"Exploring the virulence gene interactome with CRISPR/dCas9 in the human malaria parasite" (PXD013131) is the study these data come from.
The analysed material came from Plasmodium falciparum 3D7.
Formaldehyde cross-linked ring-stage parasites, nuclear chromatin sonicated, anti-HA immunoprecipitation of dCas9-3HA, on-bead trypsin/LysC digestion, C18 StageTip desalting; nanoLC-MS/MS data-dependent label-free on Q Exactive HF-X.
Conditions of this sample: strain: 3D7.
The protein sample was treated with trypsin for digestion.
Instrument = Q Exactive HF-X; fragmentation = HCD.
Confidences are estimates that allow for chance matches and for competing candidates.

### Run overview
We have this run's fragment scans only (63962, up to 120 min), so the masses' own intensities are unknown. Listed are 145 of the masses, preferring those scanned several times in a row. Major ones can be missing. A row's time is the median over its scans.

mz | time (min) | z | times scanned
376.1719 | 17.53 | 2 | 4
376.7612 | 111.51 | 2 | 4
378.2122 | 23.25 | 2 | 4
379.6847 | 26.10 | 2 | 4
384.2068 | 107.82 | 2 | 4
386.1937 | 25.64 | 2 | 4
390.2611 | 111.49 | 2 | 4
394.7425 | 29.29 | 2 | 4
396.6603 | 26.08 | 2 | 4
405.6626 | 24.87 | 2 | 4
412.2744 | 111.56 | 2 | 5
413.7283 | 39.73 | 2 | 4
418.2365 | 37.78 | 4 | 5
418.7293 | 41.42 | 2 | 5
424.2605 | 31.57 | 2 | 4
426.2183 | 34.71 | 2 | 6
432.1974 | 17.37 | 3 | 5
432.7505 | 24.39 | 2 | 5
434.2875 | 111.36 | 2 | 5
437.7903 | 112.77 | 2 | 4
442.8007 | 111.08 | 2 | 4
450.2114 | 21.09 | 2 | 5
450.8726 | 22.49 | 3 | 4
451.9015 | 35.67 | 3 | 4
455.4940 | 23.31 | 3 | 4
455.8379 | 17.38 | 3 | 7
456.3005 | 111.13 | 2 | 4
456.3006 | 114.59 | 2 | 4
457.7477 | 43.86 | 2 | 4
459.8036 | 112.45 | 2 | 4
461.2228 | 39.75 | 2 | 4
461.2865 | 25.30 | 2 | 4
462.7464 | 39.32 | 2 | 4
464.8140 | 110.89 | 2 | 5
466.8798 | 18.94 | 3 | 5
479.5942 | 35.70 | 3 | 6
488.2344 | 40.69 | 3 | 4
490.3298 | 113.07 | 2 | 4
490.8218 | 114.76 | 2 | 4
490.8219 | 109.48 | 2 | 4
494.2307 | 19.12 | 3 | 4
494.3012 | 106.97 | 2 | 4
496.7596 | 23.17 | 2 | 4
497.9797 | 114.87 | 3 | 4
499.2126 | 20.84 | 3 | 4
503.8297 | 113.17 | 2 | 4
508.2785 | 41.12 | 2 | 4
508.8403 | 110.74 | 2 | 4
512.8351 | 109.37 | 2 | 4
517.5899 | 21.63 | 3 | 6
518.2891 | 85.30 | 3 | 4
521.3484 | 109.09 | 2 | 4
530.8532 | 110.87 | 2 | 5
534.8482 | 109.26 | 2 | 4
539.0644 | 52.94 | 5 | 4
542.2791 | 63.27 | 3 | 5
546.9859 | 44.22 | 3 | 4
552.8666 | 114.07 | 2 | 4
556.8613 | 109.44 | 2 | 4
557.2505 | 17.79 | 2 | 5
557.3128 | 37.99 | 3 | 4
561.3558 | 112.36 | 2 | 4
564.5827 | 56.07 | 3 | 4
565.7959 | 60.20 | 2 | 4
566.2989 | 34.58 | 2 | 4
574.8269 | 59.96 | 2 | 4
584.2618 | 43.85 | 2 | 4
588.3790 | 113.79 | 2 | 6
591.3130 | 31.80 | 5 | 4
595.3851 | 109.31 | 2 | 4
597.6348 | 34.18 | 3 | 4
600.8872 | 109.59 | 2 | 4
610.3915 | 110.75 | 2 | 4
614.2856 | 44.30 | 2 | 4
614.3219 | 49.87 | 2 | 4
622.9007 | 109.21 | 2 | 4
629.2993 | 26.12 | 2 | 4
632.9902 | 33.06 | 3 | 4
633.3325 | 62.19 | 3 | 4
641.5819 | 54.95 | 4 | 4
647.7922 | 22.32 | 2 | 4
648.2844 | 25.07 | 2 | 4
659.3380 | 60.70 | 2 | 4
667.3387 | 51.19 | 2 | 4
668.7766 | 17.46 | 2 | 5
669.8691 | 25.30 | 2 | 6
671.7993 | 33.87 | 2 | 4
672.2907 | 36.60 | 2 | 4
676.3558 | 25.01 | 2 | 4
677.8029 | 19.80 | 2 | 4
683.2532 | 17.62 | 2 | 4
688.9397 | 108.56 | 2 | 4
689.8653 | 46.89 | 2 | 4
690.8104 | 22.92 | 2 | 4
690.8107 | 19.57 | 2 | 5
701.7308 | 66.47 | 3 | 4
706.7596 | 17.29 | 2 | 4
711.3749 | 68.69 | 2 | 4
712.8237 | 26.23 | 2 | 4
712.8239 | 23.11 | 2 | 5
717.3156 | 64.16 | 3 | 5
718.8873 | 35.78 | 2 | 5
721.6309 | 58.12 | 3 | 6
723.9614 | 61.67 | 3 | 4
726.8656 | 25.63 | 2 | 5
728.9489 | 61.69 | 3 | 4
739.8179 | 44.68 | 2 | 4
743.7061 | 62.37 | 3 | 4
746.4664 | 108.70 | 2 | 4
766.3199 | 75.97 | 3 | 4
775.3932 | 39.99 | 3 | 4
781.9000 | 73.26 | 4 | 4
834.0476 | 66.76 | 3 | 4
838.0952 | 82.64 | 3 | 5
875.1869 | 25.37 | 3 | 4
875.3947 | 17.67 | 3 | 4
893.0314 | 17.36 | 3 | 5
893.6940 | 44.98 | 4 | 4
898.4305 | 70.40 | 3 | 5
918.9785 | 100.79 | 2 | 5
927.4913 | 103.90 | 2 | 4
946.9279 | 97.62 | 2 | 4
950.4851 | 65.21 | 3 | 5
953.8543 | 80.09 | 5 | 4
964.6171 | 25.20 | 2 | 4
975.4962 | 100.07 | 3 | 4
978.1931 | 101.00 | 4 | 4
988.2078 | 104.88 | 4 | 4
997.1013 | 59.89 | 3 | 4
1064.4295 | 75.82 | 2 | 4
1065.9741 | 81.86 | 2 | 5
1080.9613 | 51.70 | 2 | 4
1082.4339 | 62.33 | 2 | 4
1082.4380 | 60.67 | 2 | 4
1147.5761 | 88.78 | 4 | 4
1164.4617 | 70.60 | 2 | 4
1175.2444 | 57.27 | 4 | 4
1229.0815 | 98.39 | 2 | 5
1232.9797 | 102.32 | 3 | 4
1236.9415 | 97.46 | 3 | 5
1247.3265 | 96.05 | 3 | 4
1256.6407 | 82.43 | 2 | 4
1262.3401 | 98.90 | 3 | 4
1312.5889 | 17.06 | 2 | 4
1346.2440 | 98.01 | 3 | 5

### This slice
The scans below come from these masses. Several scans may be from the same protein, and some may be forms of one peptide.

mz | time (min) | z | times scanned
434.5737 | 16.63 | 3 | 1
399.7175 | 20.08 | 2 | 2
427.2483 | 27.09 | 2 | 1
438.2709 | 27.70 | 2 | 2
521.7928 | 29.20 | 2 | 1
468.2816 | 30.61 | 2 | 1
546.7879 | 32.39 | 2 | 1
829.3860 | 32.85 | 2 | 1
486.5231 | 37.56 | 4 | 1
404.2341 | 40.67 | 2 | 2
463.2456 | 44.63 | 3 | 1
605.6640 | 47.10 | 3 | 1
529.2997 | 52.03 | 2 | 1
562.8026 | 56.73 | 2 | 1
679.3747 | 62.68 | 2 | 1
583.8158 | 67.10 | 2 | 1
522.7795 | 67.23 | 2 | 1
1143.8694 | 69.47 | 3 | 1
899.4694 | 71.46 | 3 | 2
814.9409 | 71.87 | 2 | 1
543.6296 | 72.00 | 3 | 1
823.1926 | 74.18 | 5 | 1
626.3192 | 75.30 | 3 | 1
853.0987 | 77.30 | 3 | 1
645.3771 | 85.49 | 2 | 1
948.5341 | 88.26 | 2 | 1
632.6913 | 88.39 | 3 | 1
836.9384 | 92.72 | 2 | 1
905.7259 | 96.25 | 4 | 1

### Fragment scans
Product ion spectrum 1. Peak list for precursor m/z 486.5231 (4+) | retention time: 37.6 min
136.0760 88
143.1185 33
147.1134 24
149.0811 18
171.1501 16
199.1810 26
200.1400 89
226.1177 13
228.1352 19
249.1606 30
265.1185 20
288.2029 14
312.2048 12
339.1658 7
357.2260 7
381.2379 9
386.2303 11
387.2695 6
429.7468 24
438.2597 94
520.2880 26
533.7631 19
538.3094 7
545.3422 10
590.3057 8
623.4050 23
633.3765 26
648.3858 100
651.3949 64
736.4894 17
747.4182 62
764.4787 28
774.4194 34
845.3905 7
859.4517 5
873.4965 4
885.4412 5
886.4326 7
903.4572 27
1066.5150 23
Peak identities: 136.0760 imm(Y), 147.1134 y1, 533.7631 y9²⁺, 538.3094 b5, 545.3422 y5, 590.3057 y10²⁺, 623.4050 a6, 651.3949 b6, 736.4894 a7, 764.4787 b7, 774.4194 y7, 885.4412 y8-H2O, 886.4326 y8-NH3, 903.4572 y8, 1066.5150 y9
Peptide call: IRNGPLIIYENDNGVKK
Estimated probability: 99%
Source protein: Large ribosomal subunit protein uL4 (PF3D7_0507100, Q8I431)

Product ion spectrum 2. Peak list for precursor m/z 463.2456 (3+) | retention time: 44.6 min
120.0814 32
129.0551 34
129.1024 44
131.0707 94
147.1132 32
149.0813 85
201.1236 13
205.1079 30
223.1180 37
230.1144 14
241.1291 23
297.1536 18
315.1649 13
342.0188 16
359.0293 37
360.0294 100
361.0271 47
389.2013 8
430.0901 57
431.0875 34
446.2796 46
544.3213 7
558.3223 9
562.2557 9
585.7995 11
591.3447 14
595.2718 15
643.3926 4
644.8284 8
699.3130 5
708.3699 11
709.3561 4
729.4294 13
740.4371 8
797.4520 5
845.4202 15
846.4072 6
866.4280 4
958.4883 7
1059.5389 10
Peak identities: 120.0814 imm(F), 129.1024 y1-H2O, 147.1132 y1, 201.1236 b2, 585.7995 y10-NH3²⁺, 595.2718 y5, 644.8284 y11²⁺, 708.3699 y6, 845.4202 y7, 958.4883 y8, 1059.5389 y9
Peptide call: VTQTIHLGDFEK
Estimated probability: 99%
Source protein: Exported protein 3 (PF3D7_1024800, Q8IJF6)

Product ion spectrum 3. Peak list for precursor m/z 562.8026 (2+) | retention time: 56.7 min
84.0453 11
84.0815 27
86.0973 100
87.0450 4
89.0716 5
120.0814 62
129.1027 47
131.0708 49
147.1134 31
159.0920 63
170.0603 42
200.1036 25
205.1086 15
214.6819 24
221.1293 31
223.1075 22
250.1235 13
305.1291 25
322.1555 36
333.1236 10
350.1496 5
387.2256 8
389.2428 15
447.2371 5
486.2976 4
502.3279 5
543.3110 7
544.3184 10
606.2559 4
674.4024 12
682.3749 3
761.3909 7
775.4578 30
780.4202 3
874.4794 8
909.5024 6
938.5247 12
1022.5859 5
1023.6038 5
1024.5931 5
Peak identities: 84.0453 imm(E-H2O), 84.0815 imm(K-NH3), 86.0973 imm(L/I), 129.1027 y1-H2O, 147.1134 y1, 159.0920 imm(W), 322.1555 a2, 350.1496 b2, 387.2256 TTAI internal, 389.2428 y3, 502.3279 y4, 674.4024 y6, 775.4578 y7, 938.5247 y8
Peptide call: WYTTAILEK
Estimated probability: 99%
Source protein: DnaJ protein, putative (PF3D7_1413900, Q8ILV6)

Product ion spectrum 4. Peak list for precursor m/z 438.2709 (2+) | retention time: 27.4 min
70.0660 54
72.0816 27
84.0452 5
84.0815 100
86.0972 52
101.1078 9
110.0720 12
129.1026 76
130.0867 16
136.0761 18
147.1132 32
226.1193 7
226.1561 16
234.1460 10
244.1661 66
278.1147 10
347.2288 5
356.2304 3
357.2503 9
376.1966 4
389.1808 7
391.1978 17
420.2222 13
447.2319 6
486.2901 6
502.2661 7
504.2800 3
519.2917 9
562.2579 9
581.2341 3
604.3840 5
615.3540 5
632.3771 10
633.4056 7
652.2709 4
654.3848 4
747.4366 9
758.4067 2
Peak identities: 70.0660 imm(P), 84.0815 imm(K-NH3), 86.0972 imm(L/I), 101.1078 a1, 129.1026 y1-H2O, 130.0867 y1-NH3, 136.0761 imm(Y), 147.1132 y1, 226.1193 b2-NH3, 226.1561 y2-H2O, 244.1661 y2, 278.1147 NY internal, 357.2503 y3, 389.1808 b3-NH3, 391.1978 NYI internal, 502.2661 b4-NH3, 504.2800 NYIL internal, 519.2917 b4, 604.3840 a5, 615.3540 b5-NH3, 632.3771 b5, 747.4366 y6
Peptide call: KNYILPK
Estimated probability: 99%
Source protein: Large ribosomal subunit protein uL4 (PF3D7_0507100, Q8I431)

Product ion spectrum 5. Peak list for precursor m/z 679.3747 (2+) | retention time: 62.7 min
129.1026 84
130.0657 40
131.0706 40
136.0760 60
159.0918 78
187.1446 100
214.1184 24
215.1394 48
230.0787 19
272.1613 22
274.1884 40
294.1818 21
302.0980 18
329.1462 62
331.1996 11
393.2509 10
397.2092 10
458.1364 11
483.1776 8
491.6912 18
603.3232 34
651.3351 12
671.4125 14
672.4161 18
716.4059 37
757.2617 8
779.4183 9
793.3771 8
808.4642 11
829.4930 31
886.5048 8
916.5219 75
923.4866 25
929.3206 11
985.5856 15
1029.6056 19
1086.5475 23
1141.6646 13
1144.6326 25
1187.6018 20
Peak identities: 214.1184 b2, 329.1462 b3, 603.3232 y5, 716.4059 y6, 829.4930 y7, 916.5219 y8, 1029.6056 y9, 1144.6326 y10
Peptide call: VNDLSLINNISR
Estimated probability: 99%
Source protein: Uncharacterized protein (PF3D7_0420600, A0A146LZZ4)

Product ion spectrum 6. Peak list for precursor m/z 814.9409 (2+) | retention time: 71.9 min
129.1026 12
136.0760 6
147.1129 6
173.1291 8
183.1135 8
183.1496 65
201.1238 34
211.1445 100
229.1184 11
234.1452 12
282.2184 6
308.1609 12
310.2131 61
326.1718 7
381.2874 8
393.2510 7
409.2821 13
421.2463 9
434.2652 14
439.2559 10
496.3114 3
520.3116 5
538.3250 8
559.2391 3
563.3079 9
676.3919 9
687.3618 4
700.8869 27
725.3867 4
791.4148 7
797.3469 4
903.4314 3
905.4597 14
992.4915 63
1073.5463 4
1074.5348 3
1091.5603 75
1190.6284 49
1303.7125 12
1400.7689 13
Peak identities: 129.1026 y1-H2O, 147.1129 y1, 183.1496 PL-CO internal, 201.1238 a2, 211.1445 PL internal, 229.1184 b2, 234.1452 y2, 308.1609 b3-H2O, 310.2131 VPL internal, 326.1718 b3, 409.2821 VPLV internal, 421.2463 b4-H2O, 434.2652 y4, 439.2559 b4, 496.3114 PLVVS internal, 520.3116 b5-H2O, 538.3250 b5, 563.3079 y5, 676.3919 y6, 700.8869 y13²⁺, 791.4148 y7, 905.4597 y8, 992.4915 y9, 1073.5463 y10-H2O, 1074.5348 y10-NH3, 1091.5603 y10, 1190.6284 y11, 1303.7125 y12, 1400.7689 y13
Peptide call: EVPLVVSNDIESLSK
Estimated probability: 99%
Source protein: Large ribosomal subunit protein uL4 (PF3D7_0507100, Q8I431)

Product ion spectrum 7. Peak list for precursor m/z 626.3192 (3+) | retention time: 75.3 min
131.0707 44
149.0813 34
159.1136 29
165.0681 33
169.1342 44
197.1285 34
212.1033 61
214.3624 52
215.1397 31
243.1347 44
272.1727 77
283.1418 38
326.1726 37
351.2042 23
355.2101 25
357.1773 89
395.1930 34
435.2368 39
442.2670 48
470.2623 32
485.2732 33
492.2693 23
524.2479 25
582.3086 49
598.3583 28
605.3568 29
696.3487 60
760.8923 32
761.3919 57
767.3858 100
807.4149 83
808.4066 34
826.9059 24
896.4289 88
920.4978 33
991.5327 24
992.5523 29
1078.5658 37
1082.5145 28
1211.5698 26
Peak identities: 169.1342 PV-CO internal, 197.1285 PV internal, 215.1397 a2, 243.1347 b2, 272.1727 y2, 283.1418 y4-NH3²⁺, 326.1726 PVE internal, 357.1773 b3, 435.2368 y3, 442.2670 a4, 470.2623 b4, 582.3086 y4, 696.3487 y5, 760.8923 y13²⁺, 761.3919 y13²⁺ isotope, 767.3858 y6, 896.4289 y7, 1211.5698 y10
Peptide call: LENIPVESVEANFYPR
Estimated probability: 99%
Source protein: Protein transport protein Sec24A (PF3D7_1361100, C0H5J6)

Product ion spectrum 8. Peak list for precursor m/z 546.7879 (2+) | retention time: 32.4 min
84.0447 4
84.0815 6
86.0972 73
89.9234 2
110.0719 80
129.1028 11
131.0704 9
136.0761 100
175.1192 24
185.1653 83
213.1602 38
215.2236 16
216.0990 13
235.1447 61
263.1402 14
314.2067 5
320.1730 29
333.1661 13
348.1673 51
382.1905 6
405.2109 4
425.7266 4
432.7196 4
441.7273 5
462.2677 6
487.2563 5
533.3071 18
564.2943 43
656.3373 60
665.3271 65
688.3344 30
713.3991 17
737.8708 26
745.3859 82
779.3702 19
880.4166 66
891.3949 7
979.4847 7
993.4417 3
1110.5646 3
Peak identities: 84.0447 imm(E-H2O), 86.0972 imm(L/I), 136.0761 imm(Y), 185.1653 a2, 213.1602 b2, 216.0990 TN internal, 314.2067 b3, 333.1661 y5²⁺, 405.2109 y3, 487.2563 b8²⁺, 665.3271 y5, 779.3702 y6, 880.4166 y7, 979.4847 y8
Peptide call: IVTNPYERT
Estimated probability: 99%
Source protein: Polyadenylate-binding protein 2, putative (PF3D7_0923900, Q8I2R8)

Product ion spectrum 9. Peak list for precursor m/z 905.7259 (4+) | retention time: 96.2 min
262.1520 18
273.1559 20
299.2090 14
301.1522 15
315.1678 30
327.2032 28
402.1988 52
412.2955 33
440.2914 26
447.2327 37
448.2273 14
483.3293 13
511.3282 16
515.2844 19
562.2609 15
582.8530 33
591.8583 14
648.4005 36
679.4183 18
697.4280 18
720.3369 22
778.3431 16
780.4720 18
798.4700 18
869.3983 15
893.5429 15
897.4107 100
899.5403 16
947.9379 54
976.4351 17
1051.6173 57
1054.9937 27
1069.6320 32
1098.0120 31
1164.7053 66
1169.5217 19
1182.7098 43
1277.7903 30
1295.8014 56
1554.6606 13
Peak identities: no ion series assigned
Peptide call: not identified

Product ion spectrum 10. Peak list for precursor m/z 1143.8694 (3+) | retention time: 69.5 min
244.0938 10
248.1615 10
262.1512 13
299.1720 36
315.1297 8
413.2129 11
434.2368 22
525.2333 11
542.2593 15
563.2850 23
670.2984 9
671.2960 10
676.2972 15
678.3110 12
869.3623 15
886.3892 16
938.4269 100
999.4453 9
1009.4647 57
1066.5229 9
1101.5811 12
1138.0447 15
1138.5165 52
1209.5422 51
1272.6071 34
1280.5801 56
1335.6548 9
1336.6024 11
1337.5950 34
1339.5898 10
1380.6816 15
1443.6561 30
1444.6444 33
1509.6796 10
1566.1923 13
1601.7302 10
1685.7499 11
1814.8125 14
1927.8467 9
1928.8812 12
Peak identities: 244.0938 NE internal, 248.1615 y2, 299.1720 b3, 315.1297 ANE internal, 413.2129 b4, 434.2368 y3, 525.2333 b5-NH3, 542.2593 b5, 563.2850 y4, 671.2960 b6, 678.3110 y5, 869.3623 b8-NH3, 886.3892 b8, 938.4269 y7, 1009.4647 y8, 1066.5229 b19-H2O²⁺, 1138.0447 y19²⁺, 1138.5165 y9, 1209.5422 y10, 1272.6071 y22²⁺, 1280.5801 y11, 1443.6561 y12, 1566.1923 y27²⁺, 1601.7302 y28²⁺, 1685.7499 y14, 1814.8125 y15, 1927.8467 y16
Peptide call: NLANEENTPTAPHLIENQYAAEAPYDEWTK
Estimated probability: 99%
Source protein: Small ribosomal subunit protein uS2 (RPS2, Q8IJD4)

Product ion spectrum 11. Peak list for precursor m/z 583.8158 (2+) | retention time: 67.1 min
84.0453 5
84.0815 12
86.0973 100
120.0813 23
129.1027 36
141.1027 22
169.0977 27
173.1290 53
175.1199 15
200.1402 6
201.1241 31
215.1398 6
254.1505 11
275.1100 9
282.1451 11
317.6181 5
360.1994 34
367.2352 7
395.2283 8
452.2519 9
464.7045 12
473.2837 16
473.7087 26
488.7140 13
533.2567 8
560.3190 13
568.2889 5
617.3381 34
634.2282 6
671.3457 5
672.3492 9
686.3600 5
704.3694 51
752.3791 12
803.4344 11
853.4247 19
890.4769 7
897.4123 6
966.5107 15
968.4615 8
Peak identities: 84.0453 imm(E-H2O), 86.0973 imm(L/I), 120.0813 imm(F), 173.1290 a2, 175.1199 y1, 201.1241 b2, 752.3791 y6, 853.4247 y7, 966.5107 y8
Peptide call: TVITGIEMFR
Estimated probability: 75%
Source protein: Elongation factor Tu (PF3D7_1330600, Q8IE20), if the peptide is right

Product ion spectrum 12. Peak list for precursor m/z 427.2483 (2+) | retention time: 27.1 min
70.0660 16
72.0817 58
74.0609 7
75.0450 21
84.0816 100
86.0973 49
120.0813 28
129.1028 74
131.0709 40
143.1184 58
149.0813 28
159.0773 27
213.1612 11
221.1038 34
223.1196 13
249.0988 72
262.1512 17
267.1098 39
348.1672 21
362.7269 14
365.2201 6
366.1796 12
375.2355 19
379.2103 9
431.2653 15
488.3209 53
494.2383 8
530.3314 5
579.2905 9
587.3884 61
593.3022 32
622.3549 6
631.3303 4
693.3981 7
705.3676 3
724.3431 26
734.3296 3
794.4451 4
Peak identities: 72.0817 imm(V), 86.0973 imm(L/I), 213.1612 VL internal, 249.0988 b2-H2O, 262.1512 y2, 267.1098 b2, 348.1672 b3-H2O, 362.7269 y6²⁺, 366.1796 b3, 375.2355 y3, 488.3209 y4, 587.3884 y5
Peptide call: EHVLLSR
Estimated probability: 99%
Source protein: Elongation factor Tu (PF3D7_1330600, Q8IE20)

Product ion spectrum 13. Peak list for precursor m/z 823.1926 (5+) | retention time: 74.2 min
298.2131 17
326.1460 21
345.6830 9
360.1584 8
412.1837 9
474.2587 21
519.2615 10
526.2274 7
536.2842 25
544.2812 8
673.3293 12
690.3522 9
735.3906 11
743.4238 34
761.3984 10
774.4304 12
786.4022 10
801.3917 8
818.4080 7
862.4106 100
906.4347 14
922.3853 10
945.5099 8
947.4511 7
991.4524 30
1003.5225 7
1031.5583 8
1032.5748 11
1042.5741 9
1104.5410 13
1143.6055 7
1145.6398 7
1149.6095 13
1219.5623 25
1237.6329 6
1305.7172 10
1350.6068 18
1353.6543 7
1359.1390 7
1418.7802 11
Peak identities: 326.1460 PNN internal, 519.2615 b5-NH3, 536.2842 b5, 673.3293 b7-NH3, 690.3522 b7, 743.4238 y6, 761.3984 b8, 801.3917 b9-NH3, 818.4080 b9, 947.4511 b10, 1003.5225 y8, 1237.6329 y10
Peptide call: PIPNNPGAGENAFDPVFVKDDDGYDLDSFM[Oxidation]IPAHYKK selected as M+2
Estimated probability: 60%
Source protein: Hypoxanthine phosphoribosyltransferase (PF3D7_1012400, Q8IJS1), if the peptide is right

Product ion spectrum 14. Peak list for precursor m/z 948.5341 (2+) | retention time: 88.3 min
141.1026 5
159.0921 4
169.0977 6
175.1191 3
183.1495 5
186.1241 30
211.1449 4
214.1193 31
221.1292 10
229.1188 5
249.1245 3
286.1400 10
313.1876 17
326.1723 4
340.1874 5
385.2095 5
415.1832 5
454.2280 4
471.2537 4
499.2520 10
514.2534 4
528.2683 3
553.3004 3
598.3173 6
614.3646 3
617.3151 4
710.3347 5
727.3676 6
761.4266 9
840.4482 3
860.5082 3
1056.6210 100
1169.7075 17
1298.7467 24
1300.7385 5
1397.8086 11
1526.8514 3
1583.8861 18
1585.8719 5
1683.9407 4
Peak identities: 175.1191 y1, 183.1495 IP-CO internal, 186.1241 a2, 211.1449 IP internal, 214.1193 b2, 229.1188 EV internal, 286.1400 VGE internal, 313.1876 b3, 340.1874 EIP internal, 385.2095 VVGE internal, 415.1832 GEVE internal, 471.2537 a5, 499.2520 b5, 598.3173 b6, 614.3646 y5, 710.3347 b7-NH3, 727.3676 b7, 761.4266 y6, 840.4482 b8, 860.5082 y7, 1056.6210 y9, 1169.7075 y10, 1298.7467 y11, 1397.8086 y12, 1526.8514 y13, 1583.8861 y14
Peptide call: NVVGEVEIPVVFQTPIR
Estimated probability: 99%
Source protein: Large ribosomal subunit protein uL4 (PF3D7_0507100, Q8I431)

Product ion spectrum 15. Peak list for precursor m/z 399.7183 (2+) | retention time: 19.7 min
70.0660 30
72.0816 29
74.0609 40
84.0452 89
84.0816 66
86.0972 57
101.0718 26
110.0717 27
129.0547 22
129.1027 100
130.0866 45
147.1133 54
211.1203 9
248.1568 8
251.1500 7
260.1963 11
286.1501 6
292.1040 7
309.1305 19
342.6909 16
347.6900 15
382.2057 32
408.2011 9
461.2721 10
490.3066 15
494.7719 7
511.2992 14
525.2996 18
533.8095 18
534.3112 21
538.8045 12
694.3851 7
Peak identities: 72.0816 imm(V), 84.0816 imm(K-NH3), 86.0972 imm(L/I), 110.0717 imm(H), 129.1027 y1-H2O, 130.0866 y1-NH3, 147.1133 y1, 260.1963 y2, 292.1040 b3-NH3, 309.1305 b3, 342.6909 y6²⁺, 408.2011 b4, 490.3066 y4
Peptide call: NGHVMLK
Estimated probability: 98%
Source protein: Eukaryotic translation initiation factor 5A (PF3D7_1204300, Q8I603)

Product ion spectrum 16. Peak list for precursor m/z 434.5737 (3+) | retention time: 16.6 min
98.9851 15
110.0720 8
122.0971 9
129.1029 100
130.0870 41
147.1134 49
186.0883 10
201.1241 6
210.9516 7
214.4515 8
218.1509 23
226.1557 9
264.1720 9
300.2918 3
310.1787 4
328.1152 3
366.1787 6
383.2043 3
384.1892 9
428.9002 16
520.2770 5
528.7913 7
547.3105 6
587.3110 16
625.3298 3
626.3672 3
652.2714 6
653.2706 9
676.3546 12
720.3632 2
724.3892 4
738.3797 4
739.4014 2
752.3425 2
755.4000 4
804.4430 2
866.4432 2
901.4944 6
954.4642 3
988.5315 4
Peak identities: 129.1029 y1-H2O, 130.0870 y1-NH3, 147.1134 y1, 186.0883 GQ internal, 201.1241 y2-NH3, 218.1509 y2, 226.1557 PK internal, 383.2043 b4-H2O, 384.1892 b4-NH3, 428.9002 parent-NH3³⁺, 547.3105 y5, 587.3110 y11²⁺, 626.3672 b6, 676.3546 y6, 738.3797 b7-NH3, 755.4000 b7, 804.4430 y7, 866.4432 b8-H2O, 901.4944 y8, 954.4642 b9-NH3, 988.5315 y9
Peptide call: KGQSPKEESIAK
Estimated probability: 99%
Source protein: Small ribosomal subunit protein uS2 (RPS2, Q8IJD4)

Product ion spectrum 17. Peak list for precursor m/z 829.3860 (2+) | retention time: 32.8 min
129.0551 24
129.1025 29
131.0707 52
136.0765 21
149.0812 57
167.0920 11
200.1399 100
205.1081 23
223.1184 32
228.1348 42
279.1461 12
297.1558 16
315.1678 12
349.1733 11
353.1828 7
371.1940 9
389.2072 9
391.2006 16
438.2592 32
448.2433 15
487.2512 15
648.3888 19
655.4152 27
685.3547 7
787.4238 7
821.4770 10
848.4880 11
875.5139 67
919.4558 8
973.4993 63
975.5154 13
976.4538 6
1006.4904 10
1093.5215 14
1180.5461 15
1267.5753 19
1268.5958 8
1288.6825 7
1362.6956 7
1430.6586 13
Peak identities: 129.1025 y1-H2O, 136.0765 imm(Y), 200.1399 a2, 228.1348 b2, 349.1733 y3, 391.2006 b3, 448.2433 y4, 919.4558 y9, 1006.4904 y10, 1093.5215 y11, 1180.5461 y12, 1267.5753 y13, 1430.6586 y14
Peptide call: NIYSSSSSGNNVVDSK
Estimated probability: 99%
Source protein: Protein transport protein Sec24A (PF3D7_1361100, C0H5J6)

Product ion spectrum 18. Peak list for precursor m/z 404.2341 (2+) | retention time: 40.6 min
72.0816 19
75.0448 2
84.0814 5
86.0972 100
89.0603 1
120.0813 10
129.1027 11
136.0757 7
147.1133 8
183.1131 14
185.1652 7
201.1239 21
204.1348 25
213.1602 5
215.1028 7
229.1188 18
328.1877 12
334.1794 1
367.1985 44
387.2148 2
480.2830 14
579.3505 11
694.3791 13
Peak identities: 72.0816 imm(V), 84.0814 imm(K-NH3), 86.0972 imm(L/I), 129.1027 y1-H2O, 136.0757 imm(Y), 147.1133 y1, 185.1652 VI-CO internal, 201.1239 a2, 204.1348 y2, 213.1602 VI internal, 215.1028 DV internal, 229.1188 b2, 328.1877 b3, 334.1794 IYG internal, 367.1985 y3, 480.2830 y4, 579.3505 y5, 694.3791 y6
Peptide call: LDVIYGK
Estimated probability: 99%
Source protein: Large ribosomal subunit protein uL4 (PF3D7_0507100, Q8I431)

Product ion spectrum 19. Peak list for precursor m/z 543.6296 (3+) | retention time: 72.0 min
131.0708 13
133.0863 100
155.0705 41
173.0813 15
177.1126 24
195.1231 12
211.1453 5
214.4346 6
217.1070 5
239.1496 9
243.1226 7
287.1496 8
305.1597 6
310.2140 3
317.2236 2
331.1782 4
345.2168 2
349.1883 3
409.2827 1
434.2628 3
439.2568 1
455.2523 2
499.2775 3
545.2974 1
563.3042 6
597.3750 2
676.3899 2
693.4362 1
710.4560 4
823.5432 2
The same neutral mass as scan 6, at another charge and at about the same time. Recurring here: scan 6's b4, y4, y5 and y6.
Peak identities: 434.2628 y4, 439.2568 b4, 545.2974 y5-H2O, 563.3042 y5, 676.3899 y6
Peptide call: EVPLVVSNDIESLSK
Estimated probability: 90%
Source protein: Large ribosomal subunit protein uL4 (PF3D7_0507100, Q8I431)

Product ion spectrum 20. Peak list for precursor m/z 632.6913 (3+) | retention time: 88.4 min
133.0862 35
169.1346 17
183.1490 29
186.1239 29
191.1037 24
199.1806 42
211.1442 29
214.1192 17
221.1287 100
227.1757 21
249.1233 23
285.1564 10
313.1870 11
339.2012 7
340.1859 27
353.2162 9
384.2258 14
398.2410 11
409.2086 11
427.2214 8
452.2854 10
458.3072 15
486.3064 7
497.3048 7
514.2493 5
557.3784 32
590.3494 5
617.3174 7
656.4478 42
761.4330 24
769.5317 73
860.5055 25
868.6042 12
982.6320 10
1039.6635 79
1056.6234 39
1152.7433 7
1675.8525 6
Same neutral mass as scan 14, at another charge and at about the same time. The peaks in common include scan 14's b2, b3, y6, y7 and y9.
Peak identities: 186.1239 a2, 214.1192 b2, 313.1870 b3, 486.3064 y4, 761.4330 y6, 860.5055 y7, 1056.6234 y9
Peptide call: NVVGEVEIPVVFQTPIR
Estimated probability: 90%
Source protein: Large ribosomal subunit protein uL4 (PF3D7_0507100, Q8I431)
Likely interfering peptide: LLGNVLVVVLAR, 2+, precursor 633.42. Ions: 227.1757 b2, 398.2410 b4, 458.3072 y4, 557.3784 y5, 656.4478 y6, 769.5317 y7, 868.6042 y8, 1039.6635 y10, 1152.7433 y11

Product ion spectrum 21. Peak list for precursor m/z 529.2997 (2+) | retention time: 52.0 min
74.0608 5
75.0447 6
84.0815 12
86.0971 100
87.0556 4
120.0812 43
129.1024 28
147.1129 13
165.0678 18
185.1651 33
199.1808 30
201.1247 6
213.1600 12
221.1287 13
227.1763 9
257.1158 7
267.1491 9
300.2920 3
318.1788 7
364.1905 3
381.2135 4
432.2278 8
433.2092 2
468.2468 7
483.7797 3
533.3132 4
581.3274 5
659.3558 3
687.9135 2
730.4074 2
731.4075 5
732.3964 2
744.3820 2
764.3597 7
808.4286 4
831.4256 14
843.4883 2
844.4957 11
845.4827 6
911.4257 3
Peak identities: 84.0815 imm(K-NH3), 86.0971 imm(L/I), 129.1024 y1-H2O, 147.1129 y1, 199.1808 a2, 201.1247 y2-NH3, 227.1763 b2, 364.1905 y3-NH3, 381.2135 y3, 468.2468 y4, 581.3274 y5, 744.3820 y6, 831.4256 y7
Peptide call: LLSYISYAK
Estimated probability: 99%
Source protein: Translational activator GCN1, putative (PF3D7_1305300, C0H5A0)

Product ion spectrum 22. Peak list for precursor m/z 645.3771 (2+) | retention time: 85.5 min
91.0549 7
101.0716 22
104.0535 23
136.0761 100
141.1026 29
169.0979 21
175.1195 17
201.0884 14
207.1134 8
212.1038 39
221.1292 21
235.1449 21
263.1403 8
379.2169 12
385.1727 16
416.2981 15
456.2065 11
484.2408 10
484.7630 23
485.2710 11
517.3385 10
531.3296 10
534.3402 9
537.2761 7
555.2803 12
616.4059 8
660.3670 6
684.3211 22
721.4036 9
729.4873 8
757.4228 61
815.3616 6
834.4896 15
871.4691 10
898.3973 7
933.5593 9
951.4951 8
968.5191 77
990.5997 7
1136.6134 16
Peak identities: 201.0884 b2, 517.3385 y5, 616.4059 y6, 729.4873 y7, 990.5997 y9
Peptide call: EAVNFLVSLGLK
Estimated probability: 90%
Source protein: Large ribosomal subunit protein uL4 (PF3D7_0507100, Q8I431)
Likely interfering peptide: APSAEVEMTAYVILAHVTAQPAPNPEDLKR, 5+, precursor 644.54. Ions: 169.0979 b2, 175.1195 y1, 416.2981 y3, 531.3296 y4, 555.2803 b6, 660.3670 y5, 684.3211 b7, 757.4228 y6, 815.3616 b8, 871.4691 y7, 968.5191 y8, 1136.6134 y10

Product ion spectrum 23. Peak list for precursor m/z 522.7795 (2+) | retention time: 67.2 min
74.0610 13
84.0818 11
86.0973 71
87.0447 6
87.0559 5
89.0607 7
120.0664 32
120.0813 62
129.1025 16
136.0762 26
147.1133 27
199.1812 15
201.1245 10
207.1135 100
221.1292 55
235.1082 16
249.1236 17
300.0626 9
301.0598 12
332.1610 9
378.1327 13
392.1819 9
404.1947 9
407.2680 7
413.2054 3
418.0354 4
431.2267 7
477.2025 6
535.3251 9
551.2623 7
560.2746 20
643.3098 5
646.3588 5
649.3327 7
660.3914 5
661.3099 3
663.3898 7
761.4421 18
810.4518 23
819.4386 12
Peak identities: 84.0818 imm(K-NH3), 86.0973 imm(L/I), 120.0813 imm(F), 129.1025 y1-H2O, 147.1133 y1, 207.1135 a2, 235.1082 b2, 404.1947 FQQ internal, 407.2680 y3, 535.3251 y4, 551.2623 FFQQ internal, 646.3588 y5-NH3, 663.3898 y5, 810.4518 y6
Peptide call: SFFQQFIK
Estimated probability: 99%
Source protein: Uncharacterized protein (PF3D7_0108300, Q8I259)

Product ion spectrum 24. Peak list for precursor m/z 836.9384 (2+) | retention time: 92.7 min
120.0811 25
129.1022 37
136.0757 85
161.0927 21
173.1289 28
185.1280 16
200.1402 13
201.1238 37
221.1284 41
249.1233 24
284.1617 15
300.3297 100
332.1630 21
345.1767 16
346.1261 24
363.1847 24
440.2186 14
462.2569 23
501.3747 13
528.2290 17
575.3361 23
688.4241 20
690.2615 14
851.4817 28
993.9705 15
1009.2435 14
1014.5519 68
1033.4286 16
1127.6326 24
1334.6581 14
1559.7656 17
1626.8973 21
Peak identities: 129.1022 y1-H2O, 136.0757 imm(Y), 173.1289 a2, 201.1238 b2, 284.1617 b3-H2O, 345.1767 y3-H2O, 346.1261 TDE internal, 363.1847 y3, 440.2186 IYY internal, 462.2569 y4, 528.2290 b5-H2O, 575.3361 y5, 688.4241 y6, 851.4817 y7, 1014.5519 y8, 1127.6326 y9, 1559.7656 y13
Peptide call: LSTDEIYYLLVESK
Estimated probability: 99%
Source protein: Uncharacterized protein (PF3D7_0420600, A0A146LZZ4)

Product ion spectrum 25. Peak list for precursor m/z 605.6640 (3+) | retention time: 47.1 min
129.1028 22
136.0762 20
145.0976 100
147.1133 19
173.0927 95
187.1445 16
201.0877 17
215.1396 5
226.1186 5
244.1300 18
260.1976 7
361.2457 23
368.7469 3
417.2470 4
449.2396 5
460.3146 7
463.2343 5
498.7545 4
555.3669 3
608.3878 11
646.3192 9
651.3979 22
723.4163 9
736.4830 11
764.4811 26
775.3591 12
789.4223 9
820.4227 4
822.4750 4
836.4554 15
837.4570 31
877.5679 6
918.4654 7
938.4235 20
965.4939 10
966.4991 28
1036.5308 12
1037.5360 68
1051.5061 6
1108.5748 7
Against scan 1, the neutral mass is about 128.09 Da lighter. Recurring here: scan 1's b6, b7 and y1. Moved by the same mass: that scan's y5 to 417.2470 (y4 here), y7 to 646.3192 (y6 here), y8 to 775.3591 (y7 here), y9 to 938.4235 (y8 here).
Peak identities: 129.1028 y1-H2O, 136.0762 imm(Y), 147.1133 y1, 417.2470 y4, 646.3192 y6, 651.3979 b6, 736.4830 a7, 764.4811 b7, 775.3591 y7, 877.5679 b8, 938.4235 y8, 1051.5061 y9
Peptide call: IRNGPLIIYENDNGVK
Estimated probability: 90%
Source protein: Large ribosomal subunit protein uL4 (PF3D7_0507100, Q8I431)
Likely interfering peptide: TAAENDFVTLK, 2+, precursor 604.81. Ions: 173.0927 b2, 244.1300 b3, 260.1976 y2, 361.2457 y3, 460.3146 y4, 836.4554 y7, 965.4939 y8, 1036.5308 y9

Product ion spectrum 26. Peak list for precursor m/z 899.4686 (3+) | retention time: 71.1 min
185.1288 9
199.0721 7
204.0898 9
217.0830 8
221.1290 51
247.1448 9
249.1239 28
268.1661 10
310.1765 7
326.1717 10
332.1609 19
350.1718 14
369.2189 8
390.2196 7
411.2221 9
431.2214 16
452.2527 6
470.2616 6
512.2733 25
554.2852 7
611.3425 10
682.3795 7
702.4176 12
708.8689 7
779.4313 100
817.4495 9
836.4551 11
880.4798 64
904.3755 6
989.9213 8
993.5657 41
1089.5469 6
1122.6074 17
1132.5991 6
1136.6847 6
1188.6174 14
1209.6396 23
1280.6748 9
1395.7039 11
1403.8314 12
Peak identities: no ion series assigned
Peptide call: no reliable match

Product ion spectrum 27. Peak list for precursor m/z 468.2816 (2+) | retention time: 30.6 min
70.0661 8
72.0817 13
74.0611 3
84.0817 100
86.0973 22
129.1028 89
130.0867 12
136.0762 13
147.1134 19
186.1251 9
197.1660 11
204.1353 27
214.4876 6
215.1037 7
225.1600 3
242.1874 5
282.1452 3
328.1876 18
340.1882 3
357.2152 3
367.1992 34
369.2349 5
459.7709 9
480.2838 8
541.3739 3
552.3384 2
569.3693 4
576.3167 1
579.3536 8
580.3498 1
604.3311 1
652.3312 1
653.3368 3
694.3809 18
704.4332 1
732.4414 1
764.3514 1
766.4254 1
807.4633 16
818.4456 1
Compared with scan 18, this peptide measures about 128.10 Da heavier. Shared peaks include scan 18's y1, y2, y3, y4, y5 and y6. Moved by the same mass: scan 18's b2 to 357.2152 (b3 here).
Peak identities: 72.0817 imm(V), 84.0817 imm(K-NH3), 86.0973 imm(L/I), 129.1028 y1-H2O, 130.0867 y1-NH3, 136.0762 imm(Y), 147.1134 y1, 186.1251 y2-H2O, 204.1353 y2, 215.1037 DV internal, 225.1600 b2-NH3, 242.1874 b2, 328.1876 LDV internal, 340.1882 b3-NH3, 357.2152 b3, 367.1992 y3, 459.7709 parent-NH3²⁺, 480.2838 y4, 541.3739 a5, 552.3384 b5-NH3, 569.3693 b5, 579.3536 y5, 694.3809 y6, 807.4633 y7
Peptide call: KLDVIYGK
Estimated probability: 99%
Source protein: Large ribosomal subunit protein uL4 (PF3D7_0507100, Q8I431)

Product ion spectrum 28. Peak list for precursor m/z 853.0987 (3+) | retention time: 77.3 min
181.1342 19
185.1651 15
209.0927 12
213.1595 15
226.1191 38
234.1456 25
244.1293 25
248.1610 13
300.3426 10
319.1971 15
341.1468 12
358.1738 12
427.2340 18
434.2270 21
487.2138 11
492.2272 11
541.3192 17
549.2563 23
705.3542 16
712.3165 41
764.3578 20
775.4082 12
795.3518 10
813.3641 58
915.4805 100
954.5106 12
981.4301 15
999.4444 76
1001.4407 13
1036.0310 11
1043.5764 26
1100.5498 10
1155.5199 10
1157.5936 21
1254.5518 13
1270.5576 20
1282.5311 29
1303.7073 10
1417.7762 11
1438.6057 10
Peak identities: 226.1191 b2-H2O, 234.1456 y2, 244.1293 b2, 341.1468 b3-NH3, 358.1738 b3, 487.2138 b4, 492.2272 y4, 705.3542 y6, 915.4805 y8, 954.5106 y16²⁺, 1036.0310 y17²⁺, 1043.5764 y9, 1100.5498 y18²⁺, 1157.5936 y19²⁺, 1254.5518 b10, 1303.7073 y11, 1417.7762 y12
Peptide call: DKNEYEFTLNFLKPINVEESK
Estimated probability: 99%
Source protein: HSP90 co-chaperone p23 (PF3D7_1453700, Q8IKU1)

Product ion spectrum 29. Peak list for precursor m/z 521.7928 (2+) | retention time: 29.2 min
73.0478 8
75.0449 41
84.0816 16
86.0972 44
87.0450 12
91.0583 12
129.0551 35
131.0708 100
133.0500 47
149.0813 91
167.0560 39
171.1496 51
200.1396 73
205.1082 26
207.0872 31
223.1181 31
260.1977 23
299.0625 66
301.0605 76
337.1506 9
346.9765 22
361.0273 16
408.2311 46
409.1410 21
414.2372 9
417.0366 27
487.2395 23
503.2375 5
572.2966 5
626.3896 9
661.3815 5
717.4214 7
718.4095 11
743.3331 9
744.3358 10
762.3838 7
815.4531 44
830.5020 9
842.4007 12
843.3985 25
Peak identities: 84.0816 imm(K-NH3), 86.0972 imm(L/I), 200.1396 a2, 408.2311 y7²⁺, 661.3815 y5, 718.4095 y6, 815.4531 y7
Peptide call: NIPGFNRPK
Estimated probability: 55%
Source protein: Polyadenylate-binding protein 2, putative (PF3D7_0923900, Q8I2R8), if the peptide is right

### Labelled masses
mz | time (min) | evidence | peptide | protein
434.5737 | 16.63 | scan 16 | KGQSPKEESIAK | RPS2
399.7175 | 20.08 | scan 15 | NGHVMLK | Eukaryotic translation initiation factor 5A (Q8I603)
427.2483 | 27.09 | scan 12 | EHVLLSR | Elongation factor Tu (Q8IE20)
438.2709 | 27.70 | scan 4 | KNYILPK | Large ribosomal subunit protein uL4 (Q8I431)
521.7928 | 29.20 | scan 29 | NIPGFNRPK (uncertain) | Polyadenylate-binding protein 2, putative (Q8I2R8), if the peptide is right
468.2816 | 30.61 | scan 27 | KLDVIYGK | Large ribosomal subunit protein uL4 (Q8I431)
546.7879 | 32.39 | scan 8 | IVTNPYERT | Polyadenylate-binding protein 2, putative (Q8I2R8)
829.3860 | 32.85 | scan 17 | NIYSSSSSGNNVVDSK | Protein transport protein Sec24A (C0H5J6)
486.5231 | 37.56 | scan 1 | IRNGPLIIYENDNGVKK | Large ribosomal subunit protein uL4 (Q8I431)
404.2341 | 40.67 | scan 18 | LDVIYGK | Large ribosomal subunit protein uL4 (Q8I431)
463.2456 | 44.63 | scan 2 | VTQTIHLGDFEK | Exported protein 3 (Q8IJF6)
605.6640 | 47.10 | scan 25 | IRNGPLIIYENDNGVK | Large ribosomal subunit protein uL4 (Q8I431)
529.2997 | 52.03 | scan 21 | LLSYISYAK | Translational activator GCN1, putative (C0H5A0)
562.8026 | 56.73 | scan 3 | WYTTAILEK | DnaJ protein, putative (Q8ILV6)
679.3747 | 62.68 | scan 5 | VNDLSLINNISR | Uncharacterized protein (A0A146LZZ4)
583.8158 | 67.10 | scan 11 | TVITGIEMFR (uncertain) | Elongation factor Tu (Q8IE20), if the peptide is right
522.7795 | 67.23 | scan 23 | SFFQQFIK | Uncharacterized protein (Q8I259)
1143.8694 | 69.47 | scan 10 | NLANEENTPTAPHLIENQYAAEAPYDEWTK | RPS2
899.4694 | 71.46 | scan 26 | unlabelled | -
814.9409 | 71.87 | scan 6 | EVPLVVSNDIESLSK | Large ribosomal subunit protein uL4 (Q8I431)
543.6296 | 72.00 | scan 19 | EVPLVVSNDIESLSK | Large ribosomal subunit protein uL4 (Q8I431)
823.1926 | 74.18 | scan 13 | PIPNNPGAGENAFDPVFVKDDDGYDLDSFM[Oxidation]IPAHYKK selected as M+2 (uncertain) | Hypoxanthine phosphoribosyltransferase (Q8IJS1), if the peptide is right
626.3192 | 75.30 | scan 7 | LENIPVESVEANFYPR | Protein transport protein Sec24A (C0H5J6)
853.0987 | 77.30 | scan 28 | DKNEYEFTLNFLKPINVEESK | HSP90 co-chaperone p23 (Q8IKU1)
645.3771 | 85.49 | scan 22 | EAVNFLVSLGLK | Large ribosomal subunit protein uL4 (Q8I431)
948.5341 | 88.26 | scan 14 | NVVGEVEIPVVFQTPIR | Large ribosomal subunit protein uL4 (Q8I431)
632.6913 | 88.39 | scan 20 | NVVGEVEIPVVFQTPIR | Large ribosomal subunit protein uL4 (Q8I431)
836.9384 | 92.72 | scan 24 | LSTDEIYYLLVESK | Uncharacterized protein (A0A146LZZ4)
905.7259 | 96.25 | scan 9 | unlabelled | -

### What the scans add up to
- Scans 1, 4, 6, 14, 18, 19, 20, 22, 25 and 27: 8 peptides of Large ribosomal subunit protein uL4 (PF3D7_0507100, Q8I431). These scans cover residues 17-33, 149-163, 166-177, 203-219, 259-266 and 275-281 of its 411 residues.
- Scans 5 and 24: 2 peptides of Uncharacterized protein (PF3D7_0420600, A0A146LZZ4). These scans cover residues 225-238 and 515-526 of its 593 residues.
- Scans 7 and 17: 2 peptides of Protein transport protein Sec24A (PF3D7_1361100, C0H5J6). These scans cover residues 485-500 and 757-772 of its 940 residues.
- Scans 10 and 16: 2 peptides of Small ribosomal subunit protein uS2 (RPS2, Q8IJD4). These scans cover residues 5-16 and 213-242 of its 263 residues.